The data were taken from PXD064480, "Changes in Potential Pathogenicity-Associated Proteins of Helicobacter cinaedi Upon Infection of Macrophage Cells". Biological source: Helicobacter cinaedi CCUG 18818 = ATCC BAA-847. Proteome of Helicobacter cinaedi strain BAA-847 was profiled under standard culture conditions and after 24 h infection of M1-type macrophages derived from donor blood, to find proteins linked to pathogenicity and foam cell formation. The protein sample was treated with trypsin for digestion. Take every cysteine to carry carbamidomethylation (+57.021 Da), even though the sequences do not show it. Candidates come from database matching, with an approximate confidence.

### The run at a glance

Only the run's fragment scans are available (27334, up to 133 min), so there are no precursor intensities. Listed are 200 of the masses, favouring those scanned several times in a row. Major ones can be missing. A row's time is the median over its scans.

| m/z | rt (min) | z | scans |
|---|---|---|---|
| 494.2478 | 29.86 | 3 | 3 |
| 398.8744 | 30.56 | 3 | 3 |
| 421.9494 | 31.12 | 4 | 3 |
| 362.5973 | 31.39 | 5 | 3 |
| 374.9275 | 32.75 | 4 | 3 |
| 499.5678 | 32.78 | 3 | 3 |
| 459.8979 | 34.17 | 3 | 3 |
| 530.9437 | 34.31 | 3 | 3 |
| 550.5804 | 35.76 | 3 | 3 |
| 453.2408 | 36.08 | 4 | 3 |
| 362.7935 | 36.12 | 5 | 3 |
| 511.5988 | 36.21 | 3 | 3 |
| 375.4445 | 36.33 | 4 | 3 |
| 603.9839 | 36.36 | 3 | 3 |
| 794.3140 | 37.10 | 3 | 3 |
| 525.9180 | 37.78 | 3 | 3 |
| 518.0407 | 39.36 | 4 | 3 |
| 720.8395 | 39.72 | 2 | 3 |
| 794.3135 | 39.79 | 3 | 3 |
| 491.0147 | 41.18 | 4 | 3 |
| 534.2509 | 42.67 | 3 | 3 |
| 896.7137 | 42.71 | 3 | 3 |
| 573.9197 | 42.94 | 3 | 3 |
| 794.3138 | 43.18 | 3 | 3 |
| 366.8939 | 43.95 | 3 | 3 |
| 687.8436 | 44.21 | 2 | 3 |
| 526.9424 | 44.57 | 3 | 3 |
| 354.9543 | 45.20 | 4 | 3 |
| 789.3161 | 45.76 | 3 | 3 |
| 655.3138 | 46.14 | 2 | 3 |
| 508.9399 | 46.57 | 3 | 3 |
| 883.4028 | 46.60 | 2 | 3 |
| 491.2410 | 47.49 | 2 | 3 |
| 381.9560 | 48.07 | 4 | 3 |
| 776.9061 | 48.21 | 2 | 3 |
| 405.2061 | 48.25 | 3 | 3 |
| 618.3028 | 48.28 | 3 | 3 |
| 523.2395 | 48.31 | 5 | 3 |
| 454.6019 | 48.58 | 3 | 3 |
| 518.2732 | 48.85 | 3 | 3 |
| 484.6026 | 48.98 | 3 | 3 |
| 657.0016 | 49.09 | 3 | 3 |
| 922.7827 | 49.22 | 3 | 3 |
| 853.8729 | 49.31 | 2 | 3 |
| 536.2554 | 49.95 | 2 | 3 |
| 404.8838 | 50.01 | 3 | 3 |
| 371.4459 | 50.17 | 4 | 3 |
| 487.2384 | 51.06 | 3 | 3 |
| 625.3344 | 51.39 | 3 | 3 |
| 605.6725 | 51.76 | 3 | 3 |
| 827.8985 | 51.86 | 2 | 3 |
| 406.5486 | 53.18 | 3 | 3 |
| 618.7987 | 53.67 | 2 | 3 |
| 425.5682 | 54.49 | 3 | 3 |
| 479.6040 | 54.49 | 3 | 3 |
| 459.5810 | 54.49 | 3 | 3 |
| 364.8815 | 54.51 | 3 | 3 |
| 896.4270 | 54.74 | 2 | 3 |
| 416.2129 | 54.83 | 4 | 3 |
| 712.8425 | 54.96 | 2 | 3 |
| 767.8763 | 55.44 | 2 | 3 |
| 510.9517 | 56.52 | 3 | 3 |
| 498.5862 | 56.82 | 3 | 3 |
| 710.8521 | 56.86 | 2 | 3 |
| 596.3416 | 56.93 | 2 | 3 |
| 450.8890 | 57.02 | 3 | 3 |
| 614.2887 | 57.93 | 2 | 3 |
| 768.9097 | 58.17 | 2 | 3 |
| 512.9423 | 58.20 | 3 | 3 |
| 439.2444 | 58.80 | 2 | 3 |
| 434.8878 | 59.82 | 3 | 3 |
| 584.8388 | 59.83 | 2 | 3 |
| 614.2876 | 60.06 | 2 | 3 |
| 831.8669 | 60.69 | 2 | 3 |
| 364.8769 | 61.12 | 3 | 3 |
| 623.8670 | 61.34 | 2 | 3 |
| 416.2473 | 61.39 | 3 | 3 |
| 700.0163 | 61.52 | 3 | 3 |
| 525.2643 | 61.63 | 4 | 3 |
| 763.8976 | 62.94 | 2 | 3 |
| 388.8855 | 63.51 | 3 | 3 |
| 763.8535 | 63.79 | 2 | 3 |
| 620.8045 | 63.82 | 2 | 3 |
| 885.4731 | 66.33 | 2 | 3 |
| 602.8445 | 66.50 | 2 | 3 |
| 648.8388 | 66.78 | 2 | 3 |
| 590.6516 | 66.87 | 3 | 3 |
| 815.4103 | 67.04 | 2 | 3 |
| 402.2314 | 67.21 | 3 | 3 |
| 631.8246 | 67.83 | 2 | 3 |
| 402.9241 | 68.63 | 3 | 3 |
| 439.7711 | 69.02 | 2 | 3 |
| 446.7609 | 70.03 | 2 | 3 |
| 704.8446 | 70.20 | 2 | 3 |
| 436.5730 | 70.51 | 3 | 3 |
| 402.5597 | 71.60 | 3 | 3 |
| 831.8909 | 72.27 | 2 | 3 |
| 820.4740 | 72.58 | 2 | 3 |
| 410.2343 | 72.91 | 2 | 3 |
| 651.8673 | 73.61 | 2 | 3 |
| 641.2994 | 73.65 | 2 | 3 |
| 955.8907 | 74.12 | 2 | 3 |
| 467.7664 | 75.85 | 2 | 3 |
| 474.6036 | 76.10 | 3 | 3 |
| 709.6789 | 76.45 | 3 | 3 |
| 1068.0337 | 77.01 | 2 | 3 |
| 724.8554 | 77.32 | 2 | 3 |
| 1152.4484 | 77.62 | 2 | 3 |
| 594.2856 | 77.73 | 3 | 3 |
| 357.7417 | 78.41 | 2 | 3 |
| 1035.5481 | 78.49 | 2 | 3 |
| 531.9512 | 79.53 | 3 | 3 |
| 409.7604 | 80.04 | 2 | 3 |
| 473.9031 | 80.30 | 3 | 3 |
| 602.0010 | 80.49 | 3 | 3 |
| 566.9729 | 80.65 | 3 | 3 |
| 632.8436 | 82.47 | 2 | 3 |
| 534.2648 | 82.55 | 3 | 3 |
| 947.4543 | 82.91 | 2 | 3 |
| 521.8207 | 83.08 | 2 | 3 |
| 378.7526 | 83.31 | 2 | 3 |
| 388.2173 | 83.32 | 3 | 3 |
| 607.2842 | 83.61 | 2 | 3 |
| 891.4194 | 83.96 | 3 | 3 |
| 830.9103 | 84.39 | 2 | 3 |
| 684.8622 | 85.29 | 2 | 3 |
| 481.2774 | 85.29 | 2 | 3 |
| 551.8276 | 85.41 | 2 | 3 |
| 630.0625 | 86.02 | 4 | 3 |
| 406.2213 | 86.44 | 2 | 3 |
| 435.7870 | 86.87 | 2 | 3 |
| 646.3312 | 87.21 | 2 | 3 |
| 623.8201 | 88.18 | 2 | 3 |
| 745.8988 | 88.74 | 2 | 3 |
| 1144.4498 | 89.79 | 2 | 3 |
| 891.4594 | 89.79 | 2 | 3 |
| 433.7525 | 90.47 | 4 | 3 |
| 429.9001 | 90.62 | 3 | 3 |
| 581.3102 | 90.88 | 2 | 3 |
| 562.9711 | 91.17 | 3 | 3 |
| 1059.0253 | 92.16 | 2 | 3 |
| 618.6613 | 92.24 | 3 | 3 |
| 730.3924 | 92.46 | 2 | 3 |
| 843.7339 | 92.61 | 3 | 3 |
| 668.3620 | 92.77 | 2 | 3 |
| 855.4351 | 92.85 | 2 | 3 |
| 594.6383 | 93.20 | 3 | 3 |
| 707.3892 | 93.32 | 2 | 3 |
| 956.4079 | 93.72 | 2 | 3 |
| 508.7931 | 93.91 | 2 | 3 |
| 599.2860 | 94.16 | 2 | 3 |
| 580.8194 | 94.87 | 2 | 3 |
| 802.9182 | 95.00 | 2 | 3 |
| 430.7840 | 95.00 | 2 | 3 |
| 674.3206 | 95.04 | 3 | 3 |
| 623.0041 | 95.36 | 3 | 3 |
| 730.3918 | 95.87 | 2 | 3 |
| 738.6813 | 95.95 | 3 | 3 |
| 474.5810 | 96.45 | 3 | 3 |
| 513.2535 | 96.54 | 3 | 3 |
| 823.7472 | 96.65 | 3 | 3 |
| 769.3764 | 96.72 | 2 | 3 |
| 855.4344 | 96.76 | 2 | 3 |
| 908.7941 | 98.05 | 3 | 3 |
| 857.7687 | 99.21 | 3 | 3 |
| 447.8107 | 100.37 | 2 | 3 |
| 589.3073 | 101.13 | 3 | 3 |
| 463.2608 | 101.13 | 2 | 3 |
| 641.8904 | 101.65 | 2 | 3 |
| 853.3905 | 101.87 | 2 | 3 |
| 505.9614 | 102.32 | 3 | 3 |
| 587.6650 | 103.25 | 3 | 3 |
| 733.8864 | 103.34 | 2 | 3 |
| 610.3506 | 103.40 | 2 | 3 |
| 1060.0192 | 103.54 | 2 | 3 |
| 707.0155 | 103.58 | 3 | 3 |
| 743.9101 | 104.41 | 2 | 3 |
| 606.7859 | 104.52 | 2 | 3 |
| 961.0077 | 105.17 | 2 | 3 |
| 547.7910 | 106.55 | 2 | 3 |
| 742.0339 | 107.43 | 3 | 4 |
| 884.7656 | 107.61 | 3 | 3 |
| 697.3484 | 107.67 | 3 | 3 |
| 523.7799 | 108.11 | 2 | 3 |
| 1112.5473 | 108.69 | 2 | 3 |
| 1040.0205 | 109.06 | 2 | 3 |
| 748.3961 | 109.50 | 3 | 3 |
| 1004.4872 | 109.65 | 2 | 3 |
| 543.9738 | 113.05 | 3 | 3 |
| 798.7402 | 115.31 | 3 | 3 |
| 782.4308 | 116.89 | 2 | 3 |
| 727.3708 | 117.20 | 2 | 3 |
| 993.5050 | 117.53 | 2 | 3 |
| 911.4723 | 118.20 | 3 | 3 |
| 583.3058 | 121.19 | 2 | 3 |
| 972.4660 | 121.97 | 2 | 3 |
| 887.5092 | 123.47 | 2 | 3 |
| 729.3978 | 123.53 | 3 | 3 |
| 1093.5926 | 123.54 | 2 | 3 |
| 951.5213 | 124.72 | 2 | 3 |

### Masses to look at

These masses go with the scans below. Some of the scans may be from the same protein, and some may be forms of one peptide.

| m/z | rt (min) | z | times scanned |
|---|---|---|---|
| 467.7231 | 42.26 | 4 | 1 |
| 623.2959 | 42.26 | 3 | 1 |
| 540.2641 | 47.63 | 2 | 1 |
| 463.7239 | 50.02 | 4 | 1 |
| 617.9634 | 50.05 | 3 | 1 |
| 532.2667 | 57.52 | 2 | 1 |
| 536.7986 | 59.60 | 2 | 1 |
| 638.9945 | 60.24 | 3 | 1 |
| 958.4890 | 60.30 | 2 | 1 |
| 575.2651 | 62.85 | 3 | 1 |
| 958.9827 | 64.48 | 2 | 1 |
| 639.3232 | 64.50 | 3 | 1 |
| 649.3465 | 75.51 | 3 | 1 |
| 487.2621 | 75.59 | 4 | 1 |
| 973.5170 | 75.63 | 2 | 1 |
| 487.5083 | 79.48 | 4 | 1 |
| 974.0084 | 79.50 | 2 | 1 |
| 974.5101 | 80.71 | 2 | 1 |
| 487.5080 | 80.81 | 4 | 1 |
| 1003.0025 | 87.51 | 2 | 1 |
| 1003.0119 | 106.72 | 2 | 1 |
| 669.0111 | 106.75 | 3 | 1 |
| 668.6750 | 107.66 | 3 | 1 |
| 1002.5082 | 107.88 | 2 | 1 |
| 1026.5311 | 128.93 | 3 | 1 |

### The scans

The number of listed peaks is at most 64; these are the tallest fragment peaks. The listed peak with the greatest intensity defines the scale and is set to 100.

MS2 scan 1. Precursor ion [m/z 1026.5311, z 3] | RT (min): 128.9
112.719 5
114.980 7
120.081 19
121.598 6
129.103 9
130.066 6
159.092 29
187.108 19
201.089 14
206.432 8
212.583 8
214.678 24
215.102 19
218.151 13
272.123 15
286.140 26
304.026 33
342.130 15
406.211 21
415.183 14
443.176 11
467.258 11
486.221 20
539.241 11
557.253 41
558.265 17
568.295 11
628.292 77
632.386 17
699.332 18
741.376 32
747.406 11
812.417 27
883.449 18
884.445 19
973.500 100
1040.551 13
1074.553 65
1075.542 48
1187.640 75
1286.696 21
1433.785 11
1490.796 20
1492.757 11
Rank 1: DVAEAAAIAAQTISSWGFVITPEDILGMAK with an M+2 precursor, confident
Source protein: Carbon starvation protein A (cstA, A0AAI8QGU2)
Assigned peaks: 120.081 is Imm-F | 129.103 is y1-H2O | 159.092 is Imm-W | 187.108 is a2 | 201.089 is int AE | 215.102 is b2 | 218.151 is y2 | 272.123 is int AEA | 286.140 is b3 | 342.130 is int PED | 406.211 is y4 | 415.183 is b4 | 443.176 is int TPED | 486.221 is b5 | 539.241 is b6-H2O | 557.253 is b6 | 568.295 is int PEDIL | 628.292 is b7 | 632.386 is y6 | 741.376 is b8 | 747.406 is y7 | 812.417 is b9 | 883.449 is b10 | 884.445 is b10 13C | 973.500 is y9 | 1074.553 is y10 | 1187.640 is y11 | 1286.696 is y12 | 1433.785 is y13 | 1490.796 is y14

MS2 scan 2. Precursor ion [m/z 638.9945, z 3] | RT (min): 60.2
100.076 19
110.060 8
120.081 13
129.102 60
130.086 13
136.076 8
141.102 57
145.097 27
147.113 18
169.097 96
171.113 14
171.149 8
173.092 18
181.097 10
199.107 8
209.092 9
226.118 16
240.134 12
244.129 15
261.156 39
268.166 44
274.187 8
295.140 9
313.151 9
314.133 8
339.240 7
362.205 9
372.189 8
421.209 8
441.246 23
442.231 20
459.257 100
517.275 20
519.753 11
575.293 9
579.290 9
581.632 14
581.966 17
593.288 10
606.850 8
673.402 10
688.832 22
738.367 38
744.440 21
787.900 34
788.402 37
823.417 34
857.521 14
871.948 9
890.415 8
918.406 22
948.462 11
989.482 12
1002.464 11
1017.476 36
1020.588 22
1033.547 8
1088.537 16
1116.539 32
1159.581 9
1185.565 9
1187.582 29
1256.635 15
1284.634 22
Rank 1: ATPAVVNNDGRDFVPTNK, confident
Source protein: Carbon starvation protein A (cstA, A0AAI8QGU2)
Assigned peaks: 120.081 is Imm-F | 129.102 is y1-H2O | 130.086 is y1-NH3 | 145.097 is a2 | 147.113 is y1 | 173.092 is b2 | 244.129 is y2-NH3 | 261.156 is y2 | 268.166 is int PAV | 295.140 is int PTN-H2O | 313.151 is int PTN | 362.205 is y3 | 441.246 is y4-H2O | 442.231 is y4-NH3 | 459.257 is y4 | 517.275 is y9++ | 581.632 is y16+++ | 581.966 is y16+++ 13C | 688.832 is y12++ | 738.367 is y13++ | 787.900 is y14++ | 788.402 is y14++ 13C | 823.417 is y15++ | 871.948 is y16++ | 1033.547 is y9

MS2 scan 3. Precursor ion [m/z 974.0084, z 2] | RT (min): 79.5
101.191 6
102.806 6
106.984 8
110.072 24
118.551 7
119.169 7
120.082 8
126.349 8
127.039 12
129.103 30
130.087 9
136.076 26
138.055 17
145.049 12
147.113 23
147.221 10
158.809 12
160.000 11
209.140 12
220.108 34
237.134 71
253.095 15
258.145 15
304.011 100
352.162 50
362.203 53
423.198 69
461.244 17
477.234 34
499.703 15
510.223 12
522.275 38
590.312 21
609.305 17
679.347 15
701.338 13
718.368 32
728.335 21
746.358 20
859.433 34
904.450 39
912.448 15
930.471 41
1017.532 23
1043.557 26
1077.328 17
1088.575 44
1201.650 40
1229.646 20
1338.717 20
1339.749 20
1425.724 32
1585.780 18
Rank 1: VHDAVSHIALWQIN[Deamidated]SQK, confident
Source protein: Carbon starvation protein A (cstA, A0AAI8QGU2)
Assigned peaks: 110.072 is Imm-H | 129.103 is y1-H2O | 130.087 is y1-NH3 | 147.113 is y1 | 209.140 is a2 | 237.134 is b2 | 258.145 is y2-NH3 | 352.162 is b3 | 362.203 is y3 | 423.198 is b4 | 477.234 is y4 | 522.275 is b5 | 590.312 is y5 | 609.305 is b6 | 679.347 is b12++ | 701.338 is y6-NH3 | 718.368 is y6 | 728.335 is b7-H2O | 746.358 is b7 | 859.433 is b8 | 904.450 is y7 | 930.471 is b9 | 1017.532 is y8 | 1043.557 is b10 | 1088.575 is y9 | 1201.650 is y10 | 1229.646 is b11 | 1338.717 is y11 | 1425.724 is y12

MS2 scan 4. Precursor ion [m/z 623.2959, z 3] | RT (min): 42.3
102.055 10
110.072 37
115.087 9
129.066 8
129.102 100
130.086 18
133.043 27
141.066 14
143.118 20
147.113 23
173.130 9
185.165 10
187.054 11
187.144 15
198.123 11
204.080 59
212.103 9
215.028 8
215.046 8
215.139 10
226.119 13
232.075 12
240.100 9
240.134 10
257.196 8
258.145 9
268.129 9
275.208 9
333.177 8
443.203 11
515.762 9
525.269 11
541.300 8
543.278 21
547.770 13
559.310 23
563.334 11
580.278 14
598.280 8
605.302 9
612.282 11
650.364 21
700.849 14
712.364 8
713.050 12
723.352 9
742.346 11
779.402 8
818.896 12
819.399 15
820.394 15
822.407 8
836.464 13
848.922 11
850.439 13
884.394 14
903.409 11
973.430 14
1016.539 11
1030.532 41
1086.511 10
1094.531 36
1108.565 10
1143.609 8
Rank 1: CAN[Deamidated]GEKLPM[Oxidation]AESPYRK, fairly confident
Source protein: Carbon starvation protein A (cstA, A0AAI8QGU2)
Assigned peaks: 102.055 is Imm-E | 129.102 is y1-H2O | 130.086 is y1-NH3 | 133.043 is a1 | 147.113 is y1 | 204.080 is a2 | 232.075 is b2 | 547.770 is y9++ | 563.334 is y4 | 650.364 is y5 | 779.402 is y6 | 818.896 is y14++ | 819.399 is y14++ 13C | 850.439 is y7 | 1030.532 is y9-CH4SO | 1094.531 is y9 | 1143.609 is y10-CH4SO

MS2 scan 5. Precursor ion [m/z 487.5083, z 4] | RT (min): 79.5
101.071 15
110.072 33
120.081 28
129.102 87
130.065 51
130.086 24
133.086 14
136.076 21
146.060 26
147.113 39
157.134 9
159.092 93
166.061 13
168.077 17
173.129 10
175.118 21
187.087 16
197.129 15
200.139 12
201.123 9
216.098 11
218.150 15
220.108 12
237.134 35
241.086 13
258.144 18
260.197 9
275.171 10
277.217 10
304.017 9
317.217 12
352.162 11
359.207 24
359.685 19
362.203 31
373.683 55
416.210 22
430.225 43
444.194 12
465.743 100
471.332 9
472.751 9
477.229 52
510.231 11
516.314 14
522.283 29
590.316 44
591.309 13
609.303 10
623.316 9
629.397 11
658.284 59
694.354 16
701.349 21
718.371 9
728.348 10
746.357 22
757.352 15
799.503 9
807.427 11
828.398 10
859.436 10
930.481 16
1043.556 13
The same neutral mass as scan 3, at another charge and at about the same time. The peaks in common include that scan's b8, b9, b10, y1, y3, y4, y5 and y6.
Rank 1: VHDAVSHIALWQIN[Deamidated]SQK, confident
Source protein: Carbon starvation protein A (cstA, A0AAI8QGU2)
Assigned peaks: 101.071 is Imm-Q | 110.072 is Imm-H | 129.102 is y1-H2O | 130.086 is y1-NH3 | 147.113 is y1 | 159.092 is Imm-W | 216.098 is int SQ | 237.134 is b2 | 258.144 is y2-NH3 | 275.171 is y2 | 352.162 is b3 | 359.685 is y6++ | 362.203 is y3 | 373.683 is b7++ | 430.225 is b8++ | 465.743 is b9++ | 477.229 is y4 | 522.283 is b10++ | 590.316 is y5 | 609.303 is b6 | 701.349 is y6-NH3 | 718.371 is y6 | 728.348 is b7-H2O | 746.357 is b7 | 859.436 is b8 | 930.481 is b9 | 1043.556 is b10

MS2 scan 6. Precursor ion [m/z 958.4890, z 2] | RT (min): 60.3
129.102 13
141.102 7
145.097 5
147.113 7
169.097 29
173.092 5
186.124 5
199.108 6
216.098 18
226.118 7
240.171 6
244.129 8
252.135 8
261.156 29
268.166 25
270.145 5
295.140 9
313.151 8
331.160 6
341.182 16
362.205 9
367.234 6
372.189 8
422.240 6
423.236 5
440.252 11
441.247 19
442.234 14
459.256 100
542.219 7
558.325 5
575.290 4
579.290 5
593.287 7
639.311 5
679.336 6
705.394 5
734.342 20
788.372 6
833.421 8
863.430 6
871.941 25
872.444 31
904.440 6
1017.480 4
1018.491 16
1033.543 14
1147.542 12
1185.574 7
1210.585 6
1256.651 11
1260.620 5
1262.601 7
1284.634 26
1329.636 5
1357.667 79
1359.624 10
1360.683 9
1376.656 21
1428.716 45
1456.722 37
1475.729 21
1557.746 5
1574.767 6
Rank 1: ATPAVVNNDGRDFVPTNK with an M+1 precursor, confident
Source protein: Carbon starvation protein A (cstA, A0AAI8QGU2)
Assigned peaks: 129.102 is y1-H2O | 141.102 is int PA-CO | 145.097 is a2 | 147.113 is y1 | 169.097 is int PA | 173.092 is b2 | 199.108 is int TP | 216.098 is int TN | 244.129 is y2-NH3 | 252.135 is b3-H2O | 261.156 is y2 | 268.166 is int PAV | 270.145 is b3 | 295.140 is int PTN-H2O | 313.151 is int PTN | 341.182 is b4 | 362.205 is y3 | 367.234 is int PAVV | 422.240 is b5-H2O | 440.252 is b5 | 441.247 is y4-H2O | 442.234 is y4-NH3 | 459.256 is y4 | 558.325 is y5 | 679.336 is b13++ | 705.394 is y6 | 863.430 is y16-NH3++ | 871.941 is y16++ | 872.444 is y16++ 13C | 1033.543 is y9 | 1210.585 is b12 | 1262.601 is y11 | 1359.624 is y12-NH3 | 1376.656 is y12 | 1428.716 is a14 | 1456.722 is b14 | 1475.729 is y13

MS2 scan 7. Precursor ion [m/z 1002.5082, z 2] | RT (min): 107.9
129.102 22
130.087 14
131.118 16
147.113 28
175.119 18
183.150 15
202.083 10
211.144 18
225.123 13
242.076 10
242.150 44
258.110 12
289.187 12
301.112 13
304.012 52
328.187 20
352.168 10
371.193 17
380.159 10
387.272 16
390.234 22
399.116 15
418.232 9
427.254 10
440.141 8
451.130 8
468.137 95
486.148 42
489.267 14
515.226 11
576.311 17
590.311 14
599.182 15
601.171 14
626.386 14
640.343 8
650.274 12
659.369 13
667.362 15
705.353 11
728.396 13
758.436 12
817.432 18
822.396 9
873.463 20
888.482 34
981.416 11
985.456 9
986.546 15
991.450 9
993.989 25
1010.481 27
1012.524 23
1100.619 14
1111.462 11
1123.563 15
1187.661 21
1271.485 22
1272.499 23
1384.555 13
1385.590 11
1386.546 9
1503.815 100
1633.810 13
Rank 1: IQETTDESVIANLTAEAAK, confident
Source protein: Carbon starvation protein A (cstA, A0AAI8QGU2)
Assigned peaks: 129.102 is y1-H2O | 130.087 is y1-NH3 | 147.113 is y1 | 225.123 is b2-NH3 | 242.150 is b2 | 289.187 is y3 | 371.193 is b3 | 418.232 is y4 | 489.267 is y5 | 590.311 is y6 | 817.432 is y8 | 888.482 is y9 | 985.456 is b9-H2O | 993.989 is precursor-NH3++ | 1100.619 is y11 | 1187.661 is y12 | 1633.810 is y16

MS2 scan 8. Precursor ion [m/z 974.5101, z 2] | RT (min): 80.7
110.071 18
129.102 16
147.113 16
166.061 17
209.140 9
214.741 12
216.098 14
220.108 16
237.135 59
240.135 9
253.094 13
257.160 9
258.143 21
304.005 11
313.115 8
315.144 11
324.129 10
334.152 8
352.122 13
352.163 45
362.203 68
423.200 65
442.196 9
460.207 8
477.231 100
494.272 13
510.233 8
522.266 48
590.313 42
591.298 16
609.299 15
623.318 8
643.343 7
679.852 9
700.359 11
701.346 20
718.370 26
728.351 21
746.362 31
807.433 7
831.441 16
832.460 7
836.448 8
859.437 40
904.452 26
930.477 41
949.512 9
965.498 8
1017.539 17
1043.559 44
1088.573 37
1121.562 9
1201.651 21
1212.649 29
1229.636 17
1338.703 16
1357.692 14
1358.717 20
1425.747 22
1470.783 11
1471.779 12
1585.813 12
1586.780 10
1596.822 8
Rank 1: VHDAVSHIALWQIN[Deamidated]SQK with an M+1 precursor, fairly confident
Source protein: Carbon starvation protein A (cstA, A0AAI8QGU2)
Assigned peaks: 110.071 is Imm-H | 129.102 is y1-H2O | 147.113 is y1 | 209.140 is a2 | 216.098 is int SQ | 237.135 is b2 | 253.094 is int HD | 257.160 is y2-H2O | 258.143 is y2-NH3 | 315.144 is int WQ | 324.129 is int HDA | 334.152 is b3-H2O | 352.163 is b3 | 362.203 is y3 | 423.200 is b4 | 460.207 is y4-NH3 | 477.231 is y4 | 494.272 is a5 | 522.266 is b5 | 590.313 is y5 | 609.299 is b6 | 700.359 is y6-H2O | 701.346 is y6-NH3 | 718.370 is y6 | 728.351 is b7-H2O | 746.362 is b7 | 831.441 is a8 | 859.437 is b8 | 904.452 is y7 | 930.477 is b9 | 965.498 is precursor-NH3++ | 1017.539 is y8 | 1043.559 is b10 | 1088.573 is y9 | 1201.651 is y10 | 1229.636 is b11 | 1338.703 is y11 | 1357.692 is b12 | 1425.747 is y12 | 1470.783 is b13 | 1471.779 is b13 13C | 1585.813 is b14

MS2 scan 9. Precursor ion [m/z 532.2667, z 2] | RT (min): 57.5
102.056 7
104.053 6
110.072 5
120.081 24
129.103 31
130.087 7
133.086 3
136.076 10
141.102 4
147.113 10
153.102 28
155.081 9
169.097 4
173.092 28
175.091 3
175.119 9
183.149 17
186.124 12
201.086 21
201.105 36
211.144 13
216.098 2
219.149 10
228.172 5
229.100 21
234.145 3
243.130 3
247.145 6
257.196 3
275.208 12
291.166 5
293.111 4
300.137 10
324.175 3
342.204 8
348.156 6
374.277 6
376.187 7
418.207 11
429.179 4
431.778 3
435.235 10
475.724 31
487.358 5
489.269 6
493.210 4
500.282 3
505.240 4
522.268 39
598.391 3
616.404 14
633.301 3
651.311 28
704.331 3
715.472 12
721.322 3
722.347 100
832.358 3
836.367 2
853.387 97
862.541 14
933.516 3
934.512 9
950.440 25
Rank 1: LPMAESPYR, confident
Source protein: Carbon starvation protein A (cstA, A0AAI8QGU2)
Assigned peaks: 102.056 is Imm-E | 104.053 is Imm-M | 136.076 is Imm-Y | 175.119 is y1 | 183.149 is a2 | 201.105 is int PM-CO | 211.144 is b2 | 229.100 is int PM | 300.137 is int PMA | 324.175 is b3-H2O | 418.207 is y3-NH3 | 429.179 is int PMAE | 435.235 is y3 | 475.724 is y8++ | 505.240 is y4-NH3 | 522.268 is y4 | 633.301 is y5-H2O | 651.311 is y5 | 704.331 is y6-H2O | 722.347 is y6 | 836.367 is y7-NH3 | 853.387 is y7 | 950.440 is y8
Probably mixed in: AEFVELVKK, 2+, precursor 531.81. Ions: 147.113 is y1 | 201.086 is b2 | 275.208 is y2 | 348.156 is b3 | 374.277 is y3 | 487.358 is y4 | 616.404 is y5 | 715.472 is y6 | 862.541 is y7

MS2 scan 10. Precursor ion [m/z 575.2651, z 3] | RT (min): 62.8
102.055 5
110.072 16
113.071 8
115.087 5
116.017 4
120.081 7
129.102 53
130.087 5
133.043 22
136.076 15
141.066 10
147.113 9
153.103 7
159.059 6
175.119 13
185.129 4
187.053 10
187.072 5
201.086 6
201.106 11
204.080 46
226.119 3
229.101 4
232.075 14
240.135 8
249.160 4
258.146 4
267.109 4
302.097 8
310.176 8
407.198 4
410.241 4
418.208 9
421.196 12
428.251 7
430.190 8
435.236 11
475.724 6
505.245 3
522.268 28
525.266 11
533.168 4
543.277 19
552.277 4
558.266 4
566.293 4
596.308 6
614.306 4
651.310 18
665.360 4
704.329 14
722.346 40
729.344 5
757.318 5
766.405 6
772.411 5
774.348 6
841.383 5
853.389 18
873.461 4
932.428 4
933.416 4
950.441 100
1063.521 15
Relative to scan 4, the neutral mass is about 144.09 Da lighter. Shared peaks include that scan's b2. Shifted by that mass, divided by the ion's charge: scan 4's y9 to 950.441 (y8 here), y9++ to 475.724 (y8++ here).
Rank 1: CAN[Deamidated]GEKLPMAESPYR, fairly confident
Source protein: Carbon starvation protein A (cstA, A0AAI8QGU2)
Assigned peaks: 102.055 is Imm-E | 133.043 is a1 | 136.076 is Imm-Y | 175.119 is y1 | 187.072 is int AN[Deamidated] | 201.086 is int AE | 201.106 is int PM-CO | 204.080 is a2 | 229.101 is int PM | 232.075 is b2 | 240.135 is int EK-H2O | 258.146 is int EK | 302.097 is int N[Deamidated]GE | 418.208 is y3-NH3 | 428.251 is int GEKL | 435.236 is y3 | 475.724 is y8++ | 505.245 is y4-NH3 | 522.268 is y4 | 533.168 is b5 | 596.308 is y10++ | 651.310 is y5 | 722.346 is y6 | 757.318 is b7-NH3 | 774.348 is b7 | 853.389 is y7 | 932.428 is y8-H2O | 933.416 is y8-NH3 | 950.441 is y8 | 1063.521 is y9

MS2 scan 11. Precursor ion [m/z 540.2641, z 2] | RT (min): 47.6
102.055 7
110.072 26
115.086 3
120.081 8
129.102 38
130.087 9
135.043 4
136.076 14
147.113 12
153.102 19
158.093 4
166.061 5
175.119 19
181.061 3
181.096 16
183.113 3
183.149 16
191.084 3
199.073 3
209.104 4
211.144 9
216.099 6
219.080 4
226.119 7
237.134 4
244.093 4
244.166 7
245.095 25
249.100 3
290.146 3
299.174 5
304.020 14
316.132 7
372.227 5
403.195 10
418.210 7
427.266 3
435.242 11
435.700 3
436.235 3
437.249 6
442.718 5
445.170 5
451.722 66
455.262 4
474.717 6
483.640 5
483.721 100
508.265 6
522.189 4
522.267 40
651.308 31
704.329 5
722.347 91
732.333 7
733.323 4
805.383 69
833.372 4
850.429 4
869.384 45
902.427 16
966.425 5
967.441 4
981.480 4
Compared with scan 9, the neutral mass is about 15.99 Da heavier. Recurring here: scan 9's b2, y1, y4, y5 and y6. Moved by the same mass, divided by the ion's charge: scan 9's y7 to 869.384, y8++ to 483.721.
Rank 1: LPM[Oxidation]AESPYR, confident
Source protein: Carbon starvation protein A (cstA, A0AAI8QGU2)
Assigned peaks: 102.055 is Imm-E | 136.076 is Imm-Y | 158.093 is y1-NH3 | 175.119 is y1 | 183.149 is a2 | 191.084 is int M[Oxidation]A-CO | 211.144 is b2 | 219.080 is int M[Oxidation]A | 245.095 is int PM[Oxidation] | 316.132 is int PM[Oxidation]A | 418.210 is y3-NH3 | 451.722 is y8-CH4SO++ | 474.717 is y8-H2O++ | 483.721 is y8++ | 508.265 is precursor-CH4SO++ | 522.267 is y4 | 651.308 is y5 | 722.347 is y6 | 805.383 is y7-CH4SO | 869.384 is y7

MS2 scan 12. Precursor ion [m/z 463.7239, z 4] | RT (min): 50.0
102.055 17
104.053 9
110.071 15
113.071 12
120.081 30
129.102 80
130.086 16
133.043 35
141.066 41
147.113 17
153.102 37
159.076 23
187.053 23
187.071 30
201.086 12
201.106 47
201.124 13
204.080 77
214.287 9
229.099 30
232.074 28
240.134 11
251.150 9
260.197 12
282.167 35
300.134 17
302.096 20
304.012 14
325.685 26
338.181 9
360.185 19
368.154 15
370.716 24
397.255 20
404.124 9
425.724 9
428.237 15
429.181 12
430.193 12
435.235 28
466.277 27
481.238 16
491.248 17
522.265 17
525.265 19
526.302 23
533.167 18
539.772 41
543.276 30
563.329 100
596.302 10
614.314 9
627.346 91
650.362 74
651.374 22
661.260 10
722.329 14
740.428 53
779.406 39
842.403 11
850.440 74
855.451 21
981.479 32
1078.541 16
Relative to scan 4, the neutral mass is about 16.00 Da lighter. Recurring here: scan 4's b2, y1, y4, y5, y6 and y7. Shifted by that mass, divided by the ion's charge: that scan's y9 to 1078.541, y9++ to 539.772.
Rank 1: CAN[Deamidated]GEKLPMAESPYRK, fairly confident
Source protein: Carbon starvation protein A (cstA, A0AAI8QGU2)
Assigned peaks: 102.055 is Imm-E | 104.053 is Imm-M | 129.102 is y1-H2O | 130.086 is y1-NH3 | 133.043 is a1 | 147.113 is y1 | 159.076 is int AN[Deamidated]-CO | 187.071 is int AN[Deamidated] | 201.086 is int AE | 201.106 is int PM-CO | 204.080 is a2 | 229.099 is int PM | 232.074 is b2 | 282.167 is y4++ | 302.096 is int N[Deamidated]GE | 325.685 is y5++ | 360.185 is y9+++ | 404.124 is b4 | 425.724 is y7++ | 429.181 is int PMAE | 430.193 is int N[Deamidated]GEK | 466.277 is y3 | 491.248 is y8++ | 533.167 is b5 | 539.772 is y9++ | 563.329 is y4 | 650.362 is y5 | 661.260 is b6 | 779.406 is y6 | 850.440 is y7 | 981.479 is y8 | 1078.541 is y9

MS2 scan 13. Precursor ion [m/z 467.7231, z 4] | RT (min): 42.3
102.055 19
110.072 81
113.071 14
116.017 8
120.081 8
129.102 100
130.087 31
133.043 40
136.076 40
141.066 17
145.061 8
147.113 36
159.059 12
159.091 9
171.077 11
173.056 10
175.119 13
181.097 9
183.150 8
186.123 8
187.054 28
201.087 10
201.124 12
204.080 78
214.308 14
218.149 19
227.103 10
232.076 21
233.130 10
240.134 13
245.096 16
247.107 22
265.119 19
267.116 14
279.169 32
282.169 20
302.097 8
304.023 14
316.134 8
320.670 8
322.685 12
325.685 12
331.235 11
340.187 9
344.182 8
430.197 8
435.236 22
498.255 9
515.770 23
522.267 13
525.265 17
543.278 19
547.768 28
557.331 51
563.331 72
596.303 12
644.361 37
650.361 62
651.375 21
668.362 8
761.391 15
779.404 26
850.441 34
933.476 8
Same neutral mass as scan 4, at another charge and at about the same time. The peaks in common include scan 4's b2, y1, y4, y5, y6, y7 and y9++.
Rank 1: CAN[Deamidated]GEKLPM[Oxidation]AESPYRK, fairly confident
Source protein: Carbon starvation protein A (cstA, A0AAI8QGU2)
Assigned peaks: 102.055 is Imm-E | 129.102 is y1-H2O | 130.087 is y1-NH3 | 133.043 is a1 | 136.076 is Imm-Y | 147.113 is y1 | 204.080 is a2 | 232.076 is b2 | 282.169 is y4++ | 302.097 is int N[Deamidated]GE | 316.134 is int PM[Oxidation]A | 325.685 is y5++ | 515.770 is y9-CH4SO++ | 547.768 is y9++ | 563.331 is y4 | 650.361 is y5 | 668.362 is y11++ | 761.391 is y13++ | 779.404 is y6 | 850.441 is y7 | 933.476 is y8-CH4SO

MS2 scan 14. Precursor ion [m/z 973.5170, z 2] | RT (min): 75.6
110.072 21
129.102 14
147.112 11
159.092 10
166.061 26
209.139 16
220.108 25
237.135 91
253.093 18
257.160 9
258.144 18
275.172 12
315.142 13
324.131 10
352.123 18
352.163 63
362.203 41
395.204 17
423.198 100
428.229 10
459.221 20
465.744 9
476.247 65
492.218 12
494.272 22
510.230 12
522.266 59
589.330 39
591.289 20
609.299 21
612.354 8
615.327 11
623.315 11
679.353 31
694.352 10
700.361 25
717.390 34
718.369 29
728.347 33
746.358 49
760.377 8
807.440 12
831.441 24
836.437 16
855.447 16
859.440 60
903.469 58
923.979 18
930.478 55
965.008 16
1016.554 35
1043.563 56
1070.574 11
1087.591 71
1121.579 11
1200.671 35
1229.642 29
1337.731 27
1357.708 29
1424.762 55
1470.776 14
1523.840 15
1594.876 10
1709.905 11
Compared with scan 3, this peptide measures about 0.98 Da lighter. Recurring here: that scan's b7, b8, b9, b10, b11, b12++, y1 and y3. Shifted by that mass: that scan's y4 to 476.247, y5 to 589.330, y6 to 717.390, y7 to 903.469, y8 to 1016.554.
Rank 1: VHDAVSHIALWQINSQK, confident
Source protein: Carbon starvation protein A (cstA, A0AAI8QGU2)
Assigned peaks: 110.072 is Imm-H | 129.102 is y1-H2O | 147.112 is y1 | 159.092 is Imm-W | 209.139 is a2 | 237.135 is b2 | 253.093 is int HD | 257.160 is y2-H2O | 258.144 is y2-NH3 | 275.172 is y2 | 324.131 is int HDA | 352.163 is b3 | 362.203 is y3 | 395.204 is a4 | 423.198 is b4 | 428.229 is int LWQ | 459.221 is y4-NH3 | 465.744 is b9++ | 476.247 is y4 | 494.272 is a5 | 522.266 is b5 | 589.330 is y5 | 591.289 is b6-H2O | 609.299 is b6 | 615.327 is b11++ | 679.353 is b12++ | 700.361 is y6-NH3 | 717.390 is y6 | 728.347 is b7-H2O | 746.358 is b7 | 831.441 is a8 | 836.437 is b15++ | 855.447 is y15++ | 859.440 is b8 | 903.469 is y7 | 923.979 is y16++ | 930.478 is b9 | 965.008 is precursor-NH3++ | 1016.554 is y8 | 1043.563 is b10 | 1070.574 is y9-NH3 | 1087.591 is y9 | 1200.671 is y10 | 1229.642 is b11 | 1337.731 is y11 | 1357.708 is b12 | 1424.762 is y12 | 1470.776 is b13 | 1523.840 is y13 | 1594.876 is y14 | 1709.905 is y15

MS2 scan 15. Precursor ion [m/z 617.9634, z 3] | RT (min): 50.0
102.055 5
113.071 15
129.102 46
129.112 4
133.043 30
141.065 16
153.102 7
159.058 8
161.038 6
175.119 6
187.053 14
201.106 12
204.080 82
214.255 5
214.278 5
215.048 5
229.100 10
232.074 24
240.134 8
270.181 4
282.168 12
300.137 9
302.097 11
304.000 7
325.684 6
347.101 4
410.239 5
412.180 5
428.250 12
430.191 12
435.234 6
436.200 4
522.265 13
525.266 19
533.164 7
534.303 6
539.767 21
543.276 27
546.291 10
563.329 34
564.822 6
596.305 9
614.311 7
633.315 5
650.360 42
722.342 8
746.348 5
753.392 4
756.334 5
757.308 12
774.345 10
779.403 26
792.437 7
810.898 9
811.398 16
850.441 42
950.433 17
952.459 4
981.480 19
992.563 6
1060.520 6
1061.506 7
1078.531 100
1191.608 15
Same neutral mass as scan 12, in a different charge state and at about the same time. The peaks in common include that scan's y4++, y5, y5++, y6, y7, y8, y9 and y9++.
Rank 1: CAN[Deamidated]GEKLPMAESPYRK, confident
Source protein: Carbon starvation protein A (cstA, A0AAI8QGU2)
Assigned peaks: 102.055 is Imm-E | 129.102 is y1-H2O | 129.112 is Imm-R | 133.043 is a1 | 201.106 is int PM-CO | 204.080 is a2 | 229.100 is int PM | 232.074 is b2 | 282.168 is y4++ | 300.137 is int PMA | 302.097 is int N[Deamidated]GE | 325.684 is y5++ | 347.101 is b3 | 428.250 is int GEKL | 430.191 is int N[Deamidated]GEK | 436.200 is b8++ | 533.164 is b5 | 539.767 is y9++ | 563.329 is y4 | 596.305 is y10++ | 650.360 is y5 | 746.348 is a7 | 753.392 is y13++ | 756.334 is b7-H2O | 774.345 is b7 | 779.403 is y6 | 810.898 is y14++ | 811.398 is y14++ 13C | 850.441 is y7 | 981.480 is y8 | 1060.520 is y9-H2O | 1061.506 is y9-NH3 | 1078.531 is y9 | 1191.608 is y10

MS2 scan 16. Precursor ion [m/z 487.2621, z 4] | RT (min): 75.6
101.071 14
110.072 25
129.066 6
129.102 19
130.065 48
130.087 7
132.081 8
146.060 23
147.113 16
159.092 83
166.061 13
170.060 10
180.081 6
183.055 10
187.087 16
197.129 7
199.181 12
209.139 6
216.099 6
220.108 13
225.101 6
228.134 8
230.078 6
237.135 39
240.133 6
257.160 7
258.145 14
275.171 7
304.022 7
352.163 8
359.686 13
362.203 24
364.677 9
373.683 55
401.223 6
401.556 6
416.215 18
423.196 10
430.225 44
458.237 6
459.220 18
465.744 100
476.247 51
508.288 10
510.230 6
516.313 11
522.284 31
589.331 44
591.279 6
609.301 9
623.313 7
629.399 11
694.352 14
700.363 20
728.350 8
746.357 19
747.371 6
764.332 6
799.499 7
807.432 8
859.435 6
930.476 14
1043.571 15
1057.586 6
The same neutral mass as scan 14, at another charge and at about the same time. Recurring here: scan 14's b9, b9++, b10, y1, y2, y3, y4 and y5.
Rank 1: VHDAVSHIALWQINSQK, confident
Source protein: Carbon starvation protein A (cstA, A0AAI8QGU2)
Assigned peaks: 101.071 is Imm-Q | 110.072 is Imm-H | 129.102 is y1-H2O | 130.087 is y1-NH3 | 147.113 is y1 | 159.092 is Imm-W | 209.139 is a2 | 216.099 is int SQ | 228.134 is int IN | 237.135 is b2 | 257.160 is y2-H2O | 258.145 is y2-NH3 | 275.171 is y2 | 352.163 is b3 | 362.203 is y3 | 364.677 is b7-H2O++ | 373.683 is b7++ | 423.196 is b4 | 430.225 is b8++ | 458.237 is y4-H2O | 459.220 is y4-NH3 | 465.744 is b9++ | 476.247 is y4 | 522.284 is b10++ | 589.331 is y5 | 609.301 is b6 | 700.363 is y6-NH3 | 728.350 is b7-H2O | 746.357 is b7 | 859.435 is b8 | 930.476 is b9 | 1043.571 is b10

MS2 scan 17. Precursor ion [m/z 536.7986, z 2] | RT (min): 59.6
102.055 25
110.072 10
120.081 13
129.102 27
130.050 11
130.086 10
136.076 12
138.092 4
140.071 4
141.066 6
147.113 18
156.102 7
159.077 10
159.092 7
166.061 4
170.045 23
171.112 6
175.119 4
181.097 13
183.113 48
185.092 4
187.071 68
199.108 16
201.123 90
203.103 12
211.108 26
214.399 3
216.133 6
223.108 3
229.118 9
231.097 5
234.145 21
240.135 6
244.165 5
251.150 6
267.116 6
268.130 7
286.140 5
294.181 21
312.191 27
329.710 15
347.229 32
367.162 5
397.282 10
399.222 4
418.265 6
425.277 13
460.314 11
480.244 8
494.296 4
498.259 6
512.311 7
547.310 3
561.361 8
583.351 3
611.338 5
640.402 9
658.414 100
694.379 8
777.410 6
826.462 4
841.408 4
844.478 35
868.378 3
Rank 1: EVGEPTILSK, confident
Source protein: Carbon starvation protein A (cstA, A0AAI8QGU2)
Assigned peaks: 102.055 is a1 | 129.102 is y1-H2O | 130.086 is y1-NH3 | 147.113 is y1 | 159.077 is int GE-CO | 171.112 is int PT-CO | 181.097 is int PT-H2O | 187.071 is int GE | 199.108 is int PT | 201.123 is a2 | 211.108 is b2-H2O | 216.133 is y2-H2O | 229.118 is b2 | 234.145 is y2 | 268.130 is b3-H2O | 286.140 is b3 | 294.181 is int PTI-H2O | 312.191 is int PTI | 329.710 is y6++ | 347.229 is y3 | 425.277 is int PTIL | 460.314 is y4 | 512.311 is int PTILS | 561.361 is y5 | 640.402 is y6-H2O | 658.414 is y6 | 826.462 is y8-H2O | 844.478 is y8
Probably mixed in: TEM[Oxidation]FETGIK, 2+, precursor 536.26. Ions: 231.097 is b2 | 418.265 is y4 | 547.310 is y5 | 694.379 is y6 | 841.408 is y7

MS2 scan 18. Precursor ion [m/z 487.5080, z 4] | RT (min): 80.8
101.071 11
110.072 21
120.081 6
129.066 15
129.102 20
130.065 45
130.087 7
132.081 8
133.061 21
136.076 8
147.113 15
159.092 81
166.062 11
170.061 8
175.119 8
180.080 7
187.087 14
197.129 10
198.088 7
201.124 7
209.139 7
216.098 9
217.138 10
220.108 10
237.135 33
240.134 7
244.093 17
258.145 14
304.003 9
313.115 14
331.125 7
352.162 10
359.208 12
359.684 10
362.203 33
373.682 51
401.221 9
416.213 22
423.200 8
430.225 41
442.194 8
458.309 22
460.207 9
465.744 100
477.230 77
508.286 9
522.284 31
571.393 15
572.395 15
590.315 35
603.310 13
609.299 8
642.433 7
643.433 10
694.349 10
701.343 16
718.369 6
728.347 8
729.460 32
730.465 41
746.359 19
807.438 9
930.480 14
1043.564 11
The same neutral mass as scan 3, at another charge. The peaks in common include scan 3's b7, b9, b10, y1, y3, y4, y5 and y6.
Rank 1: VHDAVSHIALWQIN[Deamidated]SQK, confident
Source protein: Carbon starvation protein A (cstA, A0AAI8QGU2)
Assigned peaks: 101.071 is Imm-Q | 110.072 is Imm-H | 129.102 is y1-H2O | 130.087 is y1-NH3 | 147.113 is y1 | 159.092 is Imm-W | 198.088 is int SQ-H2O | 209.139 is a2 | 216.098 is int SQ | 237.135 is b2 | 258.145 is y2-NH3 | 313.115 is int N[Deamidated]SQ-H2O | 331.125 is int N[Deamidated]SQ | 352.162 is b3 | 362.203 is y3 | 373.682 is b7++ | 423.200 is b4 | 430.225 is b8++ | 460.207 is y4-NH3 | 465.744 is b9++ | 477.230 is y4 | 522.284 is b10++ | 590.315 is y5 | 609.299 is b6 | 701.343 is y6-NH3 | 718.369 is y6 | 728.347 is b7-H2O | 746.359 is b7 | 930.480 is b9 | 1043.564 is b10

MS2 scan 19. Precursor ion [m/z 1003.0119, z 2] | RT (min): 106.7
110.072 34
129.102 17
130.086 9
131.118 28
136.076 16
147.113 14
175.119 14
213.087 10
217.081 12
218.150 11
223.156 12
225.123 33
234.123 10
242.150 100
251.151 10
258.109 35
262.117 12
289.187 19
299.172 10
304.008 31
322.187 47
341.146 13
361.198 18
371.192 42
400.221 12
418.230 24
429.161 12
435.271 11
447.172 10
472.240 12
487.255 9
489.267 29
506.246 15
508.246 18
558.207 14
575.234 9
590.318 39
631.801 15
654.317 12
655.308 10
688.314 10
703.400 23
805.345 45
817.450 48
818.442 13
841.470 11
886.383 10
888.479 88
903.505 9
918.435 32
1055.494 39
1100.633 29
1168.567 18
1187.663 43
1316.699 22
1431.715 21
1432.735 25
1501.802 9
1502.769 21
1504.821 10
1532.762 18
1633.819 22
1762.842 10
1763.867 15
Rank 1: IQETTDESVIANLTAEAAK with an M+1 precursor, confident
Source protein: Carbon starvation protein A (cstA, A0AAI8QGU2)
Assigned peaks: 129.102 is y1-H2O | 130.086 is y1-NH3 | 147.113 is y1 | 217.081 is int TD | 218.150 is y2 | 225.123 is b2-NH3 | 242.150 is b2 | 258.109 is int QE | 289.187 is y3 | 299.172 is int IAN | 371.192 is b3 | 400.221 is y4-H2O | 418.230 is y4 | 447.172 is int ETTD | 472.240 is b4 | 489.267 is y5 | 590.318 is y6 | 688.314 is b6 | 703.400 is y7 | 817.450 is y8 | 886.383 is b8-H2O | 888.479 is y9 | 1100.633 is y11 | 1187.663 is y12 | 1316.699 is y13 | 1633.819 is y16

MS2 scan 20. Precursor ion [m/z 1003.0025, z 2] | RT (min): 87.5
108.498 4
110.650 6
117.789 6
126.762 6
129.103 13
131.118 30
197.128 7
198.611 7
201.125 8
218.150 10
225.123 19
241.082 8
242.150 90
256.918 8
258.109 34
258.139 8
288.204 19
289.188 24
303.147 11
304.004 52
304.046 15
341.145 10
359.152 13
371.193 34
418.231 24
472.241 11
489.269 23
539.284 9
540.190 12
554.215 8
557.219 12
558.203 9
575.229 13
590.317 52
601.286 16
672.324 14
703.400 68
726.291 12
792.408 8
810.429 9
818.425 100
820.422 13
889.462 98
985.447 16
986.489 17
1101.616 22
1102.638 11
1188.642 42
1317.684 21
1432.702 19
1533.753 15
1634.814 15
Compared with scan 7, this peptide measures about 0.99 Da heavier. The peaks in common include that scan's b2, b3, y3, y4, y5 and y6. Moved by the same mass: that scan's y8 to 818.425, y9 to 889.462, y11 to 1101.616, y12 to 1188.642, y16 to 1634.814.
Rank 1: IQETTDESVIAN[Deamidated]LTAEAAK, confident
Source protein: Carbon starvation protein A (cstA, A0AAI8QGU2)
Assigned peaks: 129.103 is y1-H2O | 201.125 is y2-NH3 | 218.150 is y2 | 225.123 is b2-NH3 | 242.150 is b2 | 258.109 is int QE | 289.188 is y3 | 371.193 is b3 | 418.231 is y4 | 472.241 is b4 | 489.269 is y5 | 590.317 is y6 | 703.400 is y7 | 818.425 is y8 | 889.462 is y9 | 985.447 is b9-H2O | 1101.616 is y11 | 1188.642 is y12 | 1317.684 is y13 | 1533.753 is y15 | 1634.814 is y16

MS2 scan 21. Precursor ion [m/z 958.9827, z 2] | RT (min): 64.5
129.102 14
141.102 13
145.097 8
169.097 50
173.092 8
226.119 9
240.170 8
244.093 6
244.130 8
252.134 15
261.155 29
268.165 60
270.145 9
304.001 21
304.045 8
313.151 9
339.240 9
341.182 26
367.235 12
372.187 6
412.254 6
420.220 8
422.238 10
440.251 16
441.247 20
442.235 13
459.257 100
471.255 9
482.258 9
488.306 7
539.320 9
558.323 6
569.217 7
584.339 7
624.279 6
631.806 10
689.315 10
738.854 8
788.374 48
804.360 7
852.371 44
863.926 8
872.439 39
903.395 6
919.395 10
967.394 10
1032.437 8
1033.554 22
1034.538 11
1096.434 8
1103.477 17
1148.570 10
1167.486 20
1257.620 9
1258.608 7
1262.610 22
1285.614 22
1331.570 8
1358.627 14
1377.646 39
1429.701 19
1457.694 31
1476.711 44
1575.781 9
Rank 1: ATPAVVN[Deamidated]NDGRDFVPTNK with an M+1 precursor, fairly confident
Source protein: Carbon starvation protein A (cstA, A0AAI8QGU2)
Assigned peaks: 129.102 is y1-H2O | 141.102 is int PA-CO | 145.097 is a2 | 169.097 is int PA | 173.092 is b2 | 244.130 is y2-NH3 | 252.134 is b3-H2O | 261.155 is y2 | 268.165 is int PAV | 270.145 is b3 | 313.151 is int PTN | 341.182 is b4 | 367.235 is int PAVV | 412.254 is a5 | 422.238 is b5-H2O | 440.251 is b5 | 441.247 is y4-H2O | 442.235 is y4-NH3 | 459.257 is y4 | 482.258 is int PAVVN[Deamidated] | 539.320 is b6 | 558.323 is y5 | 631.806 is y11++ | 689.315 is y12++ | 738.854 is y13++ | 863.926 is y16-NH3++ | 872.439 is y16++ | 1033.554 is y9 | 1148.570 is y10 | 1262.610 is y11 | 1358.627 is b13 | 1377.646 is y12 | 1429.701 is a14 | 1457.694 is b14 | 1476.711 is y13 | 1575.781 is y14

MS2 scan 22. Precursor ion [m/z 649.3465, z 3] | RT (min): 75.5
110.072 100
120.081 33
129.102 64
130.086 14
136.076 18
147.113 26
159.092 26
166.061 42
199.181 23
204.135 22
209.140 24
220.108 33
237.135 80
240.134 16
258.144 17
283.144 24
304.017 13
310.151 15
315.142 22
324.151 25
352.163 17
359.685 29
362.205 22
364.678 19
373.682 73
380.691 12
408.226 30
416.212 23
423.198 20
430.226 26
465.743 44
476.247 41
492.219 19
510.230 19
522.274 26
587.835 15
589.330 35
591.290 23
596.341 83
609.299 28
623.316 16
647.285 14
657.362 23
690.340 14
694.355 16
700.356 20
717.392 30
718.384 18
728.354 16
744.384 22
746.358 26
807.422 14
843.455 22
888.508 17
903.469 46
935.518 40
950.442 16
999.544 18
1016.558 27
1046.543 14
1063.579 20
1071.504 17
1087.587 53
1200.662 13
Same neutral mass as scan 16, at another charge and at about the same time. The peaks in common include scan 16's b7, b7++, b8++, b9++, y1, y3, y4 and y5.
Rank 1: VHDAVSHIALWQINSQK, confident
Source protein: Carbon starvation protein A (cstA, A0AAI8QGU2)
Assigned peaks: 110.072 is Imm-H | 129.102 is y1-H2O | 130.086 is y1-NH3 | 147.113 is y1 | 159.092 is Imm-W | 209.140 is a2 | 237.135 is b2 | 258.144 is y2-NH3 | 352.163 is b3 | 362.205 is y3 | 364.678 is b7-H2O++ | 373.682 is b7++ | 423.198 is b4 | 430.226 is b8++ | 465.743 is b9++ | 476.247 is y4 | 522.274 is b5 | 589.330 is y5 | 591.290 is b6-H2O | 609.299 is b6 | 700.356 is y6-NH3 | 717.392 is y6 | 728.354 is b7-H2O | 746.358 is b7 | 903.469 is y7 | 1016.558 is y8 | 1087.587 is y9 | 1200.662 is y10

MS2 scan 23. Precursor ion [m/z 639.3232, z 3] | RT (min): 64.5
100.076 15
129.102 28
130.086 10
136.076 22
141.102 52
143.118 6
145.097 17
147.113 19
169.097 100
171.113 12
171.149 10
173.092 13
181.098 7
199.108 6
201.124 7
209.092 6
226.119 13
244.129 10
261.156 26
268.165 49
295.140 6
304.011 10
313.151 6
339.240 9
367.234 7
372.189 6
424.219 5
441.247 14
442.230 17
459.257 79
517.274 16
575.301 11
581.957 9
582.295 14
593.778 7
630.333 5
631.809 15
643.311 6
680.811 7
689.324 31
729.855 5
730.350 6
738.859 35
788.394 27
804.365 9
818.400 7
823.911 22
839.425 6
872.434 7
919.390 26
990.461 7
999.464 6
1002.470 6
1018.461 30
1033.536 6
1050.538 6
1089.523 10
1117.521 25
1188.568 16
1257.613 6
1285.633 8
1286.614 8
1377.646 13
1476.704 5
Relative to scan 2, this peptide measures about 0.99 Da heavier. Recurring here: scan 2's b2, y1, y2, y4, y9 and y9++. Shifted by that mass, divided by the ion's charge: scan 2's y12++ to 689.324, y13++ to 738.859, y14++ to 788.394, y15++ to 823.911, y16++ to 872.434.
Rank 1: ATPAVVN[Deamidated]NDGRDFVPTNK, fairly confident
Source protein: Carbon starvation protein A (cstA, A0AAI8QGU2)
Assigned peaks: 129.102 is y1-H2O | 130.086 is y1-NH3 | 145.097 is a2 | 147.113 is y1 | 173.092 is b2 | 244.129 is y2-NH3 | 261.156 is y2 | 268.165 is int PAV | 295.140 is int PTN-H2O | 313.151 is int PTN | 367.234 is int PAVV | 441.247 is y4-H2O | 442.230 is y4-NH3 | 459.257 is y4 | 517.274 is y9++ | 581.957 is y16+++ | 582.295 is y16+++ 13C | 631.809 is y11++ | 680.811 is y12-NH3++ | 689.324 is y12++ | 729.855 is y13-H2O++ | 730.350 is y13-NH3++ | 738.859 is y13++ | 788.394 is y14++ | 823.911 is y15++ | 872.434 is y16++ | 1033.536 is y9 | 1377.646 is y12 | 1476.704 is y13

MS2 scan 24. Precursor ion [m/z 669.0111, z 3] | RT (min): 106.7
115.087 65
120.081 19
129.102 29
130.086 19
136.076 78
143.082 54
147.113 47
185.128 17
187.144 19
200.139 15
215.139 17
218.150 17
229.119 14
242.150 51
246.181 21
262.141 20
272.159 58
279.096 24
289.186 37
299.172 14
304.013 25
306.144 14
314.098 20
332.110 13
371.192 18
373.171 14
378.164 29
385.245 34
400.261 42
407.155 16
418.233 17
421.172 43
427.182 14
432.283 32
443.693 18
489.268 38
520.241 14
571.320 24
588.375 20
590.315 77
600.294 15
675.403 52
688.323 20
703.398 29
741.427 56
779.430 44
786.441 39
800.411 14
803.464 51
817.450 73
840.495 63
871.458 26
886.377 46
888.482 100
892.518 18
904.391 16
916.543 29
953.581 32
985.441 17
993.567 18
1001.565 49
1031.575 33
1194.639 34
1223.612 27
Rank 1: IQETTDESVIANLTAEAAK with an M+1 precursor, confident
Source protein: Carbon starvation protein A (cstA, A0AAI8QGU2)
Assigned peaks: 129.102 is y1-H2O | 130.086 is y1-NH3 | 147.113 is y1 | 200.139 is y2-H2O | 218.150 is y2 | 242.150 is b2 | 272.159 is y3-NH3 | 289.186 is y3 | 299.172 is int IAN | 314.098 is int DES-H2O | 332.110 is int DES | 371.192 is b3 | 373.171 is int TAEA | 418.233 is y4 | 489.268 is y5 | 590.315 is y6 | 688.323 is b6 | 703.398 is y7 | 800.411 is y8-NH3 | 817.450 is y8 | 871.458 is y9-NH3 | 886.377 is b8-H2O | 888.482 is y9 | 904.391 is b8 | 985.441 is b9-H2O | 1001.565 is y10

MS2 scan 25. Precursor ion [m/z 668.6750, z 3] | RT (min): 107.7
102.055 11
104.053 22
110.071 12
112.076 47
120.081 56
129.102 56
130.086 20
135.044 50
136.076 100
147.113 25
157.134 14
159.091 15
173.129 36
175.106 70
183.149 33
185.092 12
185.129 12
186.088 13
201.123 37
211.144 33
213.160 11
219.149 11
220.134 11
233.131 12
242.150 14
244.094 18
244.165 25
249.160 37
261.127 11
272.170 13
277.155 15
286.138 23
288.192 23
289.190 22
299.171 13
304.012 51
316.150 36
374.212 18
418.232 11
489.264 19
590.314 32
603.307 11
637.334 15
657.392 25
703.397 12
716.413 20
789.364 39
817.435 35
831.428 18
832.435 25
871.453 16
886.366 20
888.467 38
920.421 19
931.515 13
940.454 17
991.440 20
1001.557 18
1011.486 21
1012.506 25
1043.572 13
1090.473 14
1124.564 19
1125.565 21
The same neutral mass as scan 7, at another charge and at about the same time. Recurring here: scan 7's b2, y1, y3, y4, y5, y6, y8 and y9.
Rank 1: IQETTDESVIANLTAEAAK, confident
Source protein: Carbon starvation protein A (cstA, A0AAI8QGU2)
Assigned peaks: 102.055 is Imm-E | 129.102 is y1-H2O | 130.086 is y1-NH3 | 147.113 is y1 | 201.123 is y2-NH3 | 242.150 is b2 | 289.190 is y3 | 299.171 is int IAN | 316.150 is int ESV | 418.232 is y4 | 489.264 is y5 | 590.314 is y6 | 703.397 is y7 | 817.435 is y8 | 871.453 is y9-NH3 | 886.366 is b8-H2O | 888.467 is y9 | 1001.557 is y10

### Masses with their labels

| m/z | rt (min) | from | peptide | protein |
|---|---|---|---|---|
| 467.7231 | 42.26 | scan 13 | CAN[Deamidated]GEKLPM[Oxidation]AESPYRK | cstA |
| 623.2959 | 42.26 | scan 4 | CAN[Deamidated]GEKLPM[Oxidation]AESPYRK | cstA |
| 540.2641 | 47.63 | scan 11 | LPM[Oxidation]AESPYR | cstA |
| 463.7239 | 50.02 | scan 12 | CAN[Deamidated]GEKLPMAESPYRK | cstA |
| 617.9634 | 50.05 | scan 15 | CAN[Deamidated]GEKLPMAESPYRK | cstA |
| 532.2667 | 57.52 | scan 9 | LPMAESPYR | cstA |
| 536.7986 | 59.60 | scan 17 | EVGEPTILSK | cstA |
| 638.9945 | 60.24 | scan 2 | ATPAVVNNDGRDFVPTNK | cstA |
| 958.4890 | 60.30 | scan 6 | ATPAVVNNDGRDFVPTNK with an M+1 precursor | cstA |
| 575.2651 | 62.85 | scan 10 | CAN[Deamidated]GEKLPMAESPYR | cstA |
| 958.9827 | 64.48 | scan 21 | ATPAVVN[Deamidated]NDGRDFVPTNK with an M+1 precursor | cstA |
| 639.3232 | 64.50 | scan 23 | ATPAVVN[Deamidated]NDGRDFVPTNK | cstA |
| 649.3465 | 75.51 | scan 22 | VHDAVSHIALWQINSQK | cstA |
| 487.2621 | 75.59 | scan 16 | VHDAVSHIALWQINSQK | cstA |
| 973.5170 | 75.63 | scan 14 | VHDAVSHIALWQINSQK | cstA |
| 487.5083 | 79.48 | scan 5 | VHDAVSHIALWQIN[Deamidated]SQK | cstA |
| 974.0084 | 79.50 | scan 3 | VHDAVSHIALWQIN[Deamidated]SQK | cstA |
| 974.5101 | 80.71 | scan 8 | VHDAVSHIALWQIN[Deamidated]SQK with an M+1 precursor | cstA |
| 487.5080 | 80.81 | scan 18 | VHDAVSHIALWQIN[Deamidated]SQK | cstA |
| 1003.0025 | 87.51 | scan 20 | IQETTDESVIAN[Deamidated]LTAEAAK | cstA |
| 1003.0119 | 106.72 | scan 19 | IQETTDESVIANLTAEAAK with an M+1 precursor | cstA |
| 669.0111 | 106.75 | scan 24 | IQETTDESVIANLTAEAAK with an M+1 precursor | cstA |
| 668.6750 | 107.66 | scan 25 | IQETTDESVIANLTAEAAK | cstA |
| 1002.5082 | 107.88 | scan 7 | IQETTDESVIANLTAEAAK | cstA |
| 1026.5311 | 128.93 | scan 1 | DVAEAAAIAAQTISSWGFVITPEDILGMAK with an M+2 precursor | cstA |

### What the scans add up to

- Scans 1, 2, 3, 4, 5, 6, 7, 8, 9, 10, 11, 12, 13, 14, 15, 16, 17, 18, 19, 20, 21, 22, 23, 24 and 25: 8 peptides of Carbon starvation protein A (cstA, A0AAI8QGU2). These scans cover residues 68-85, 407-446, 613-629, 637-655 and 691-706 of its 718 residues.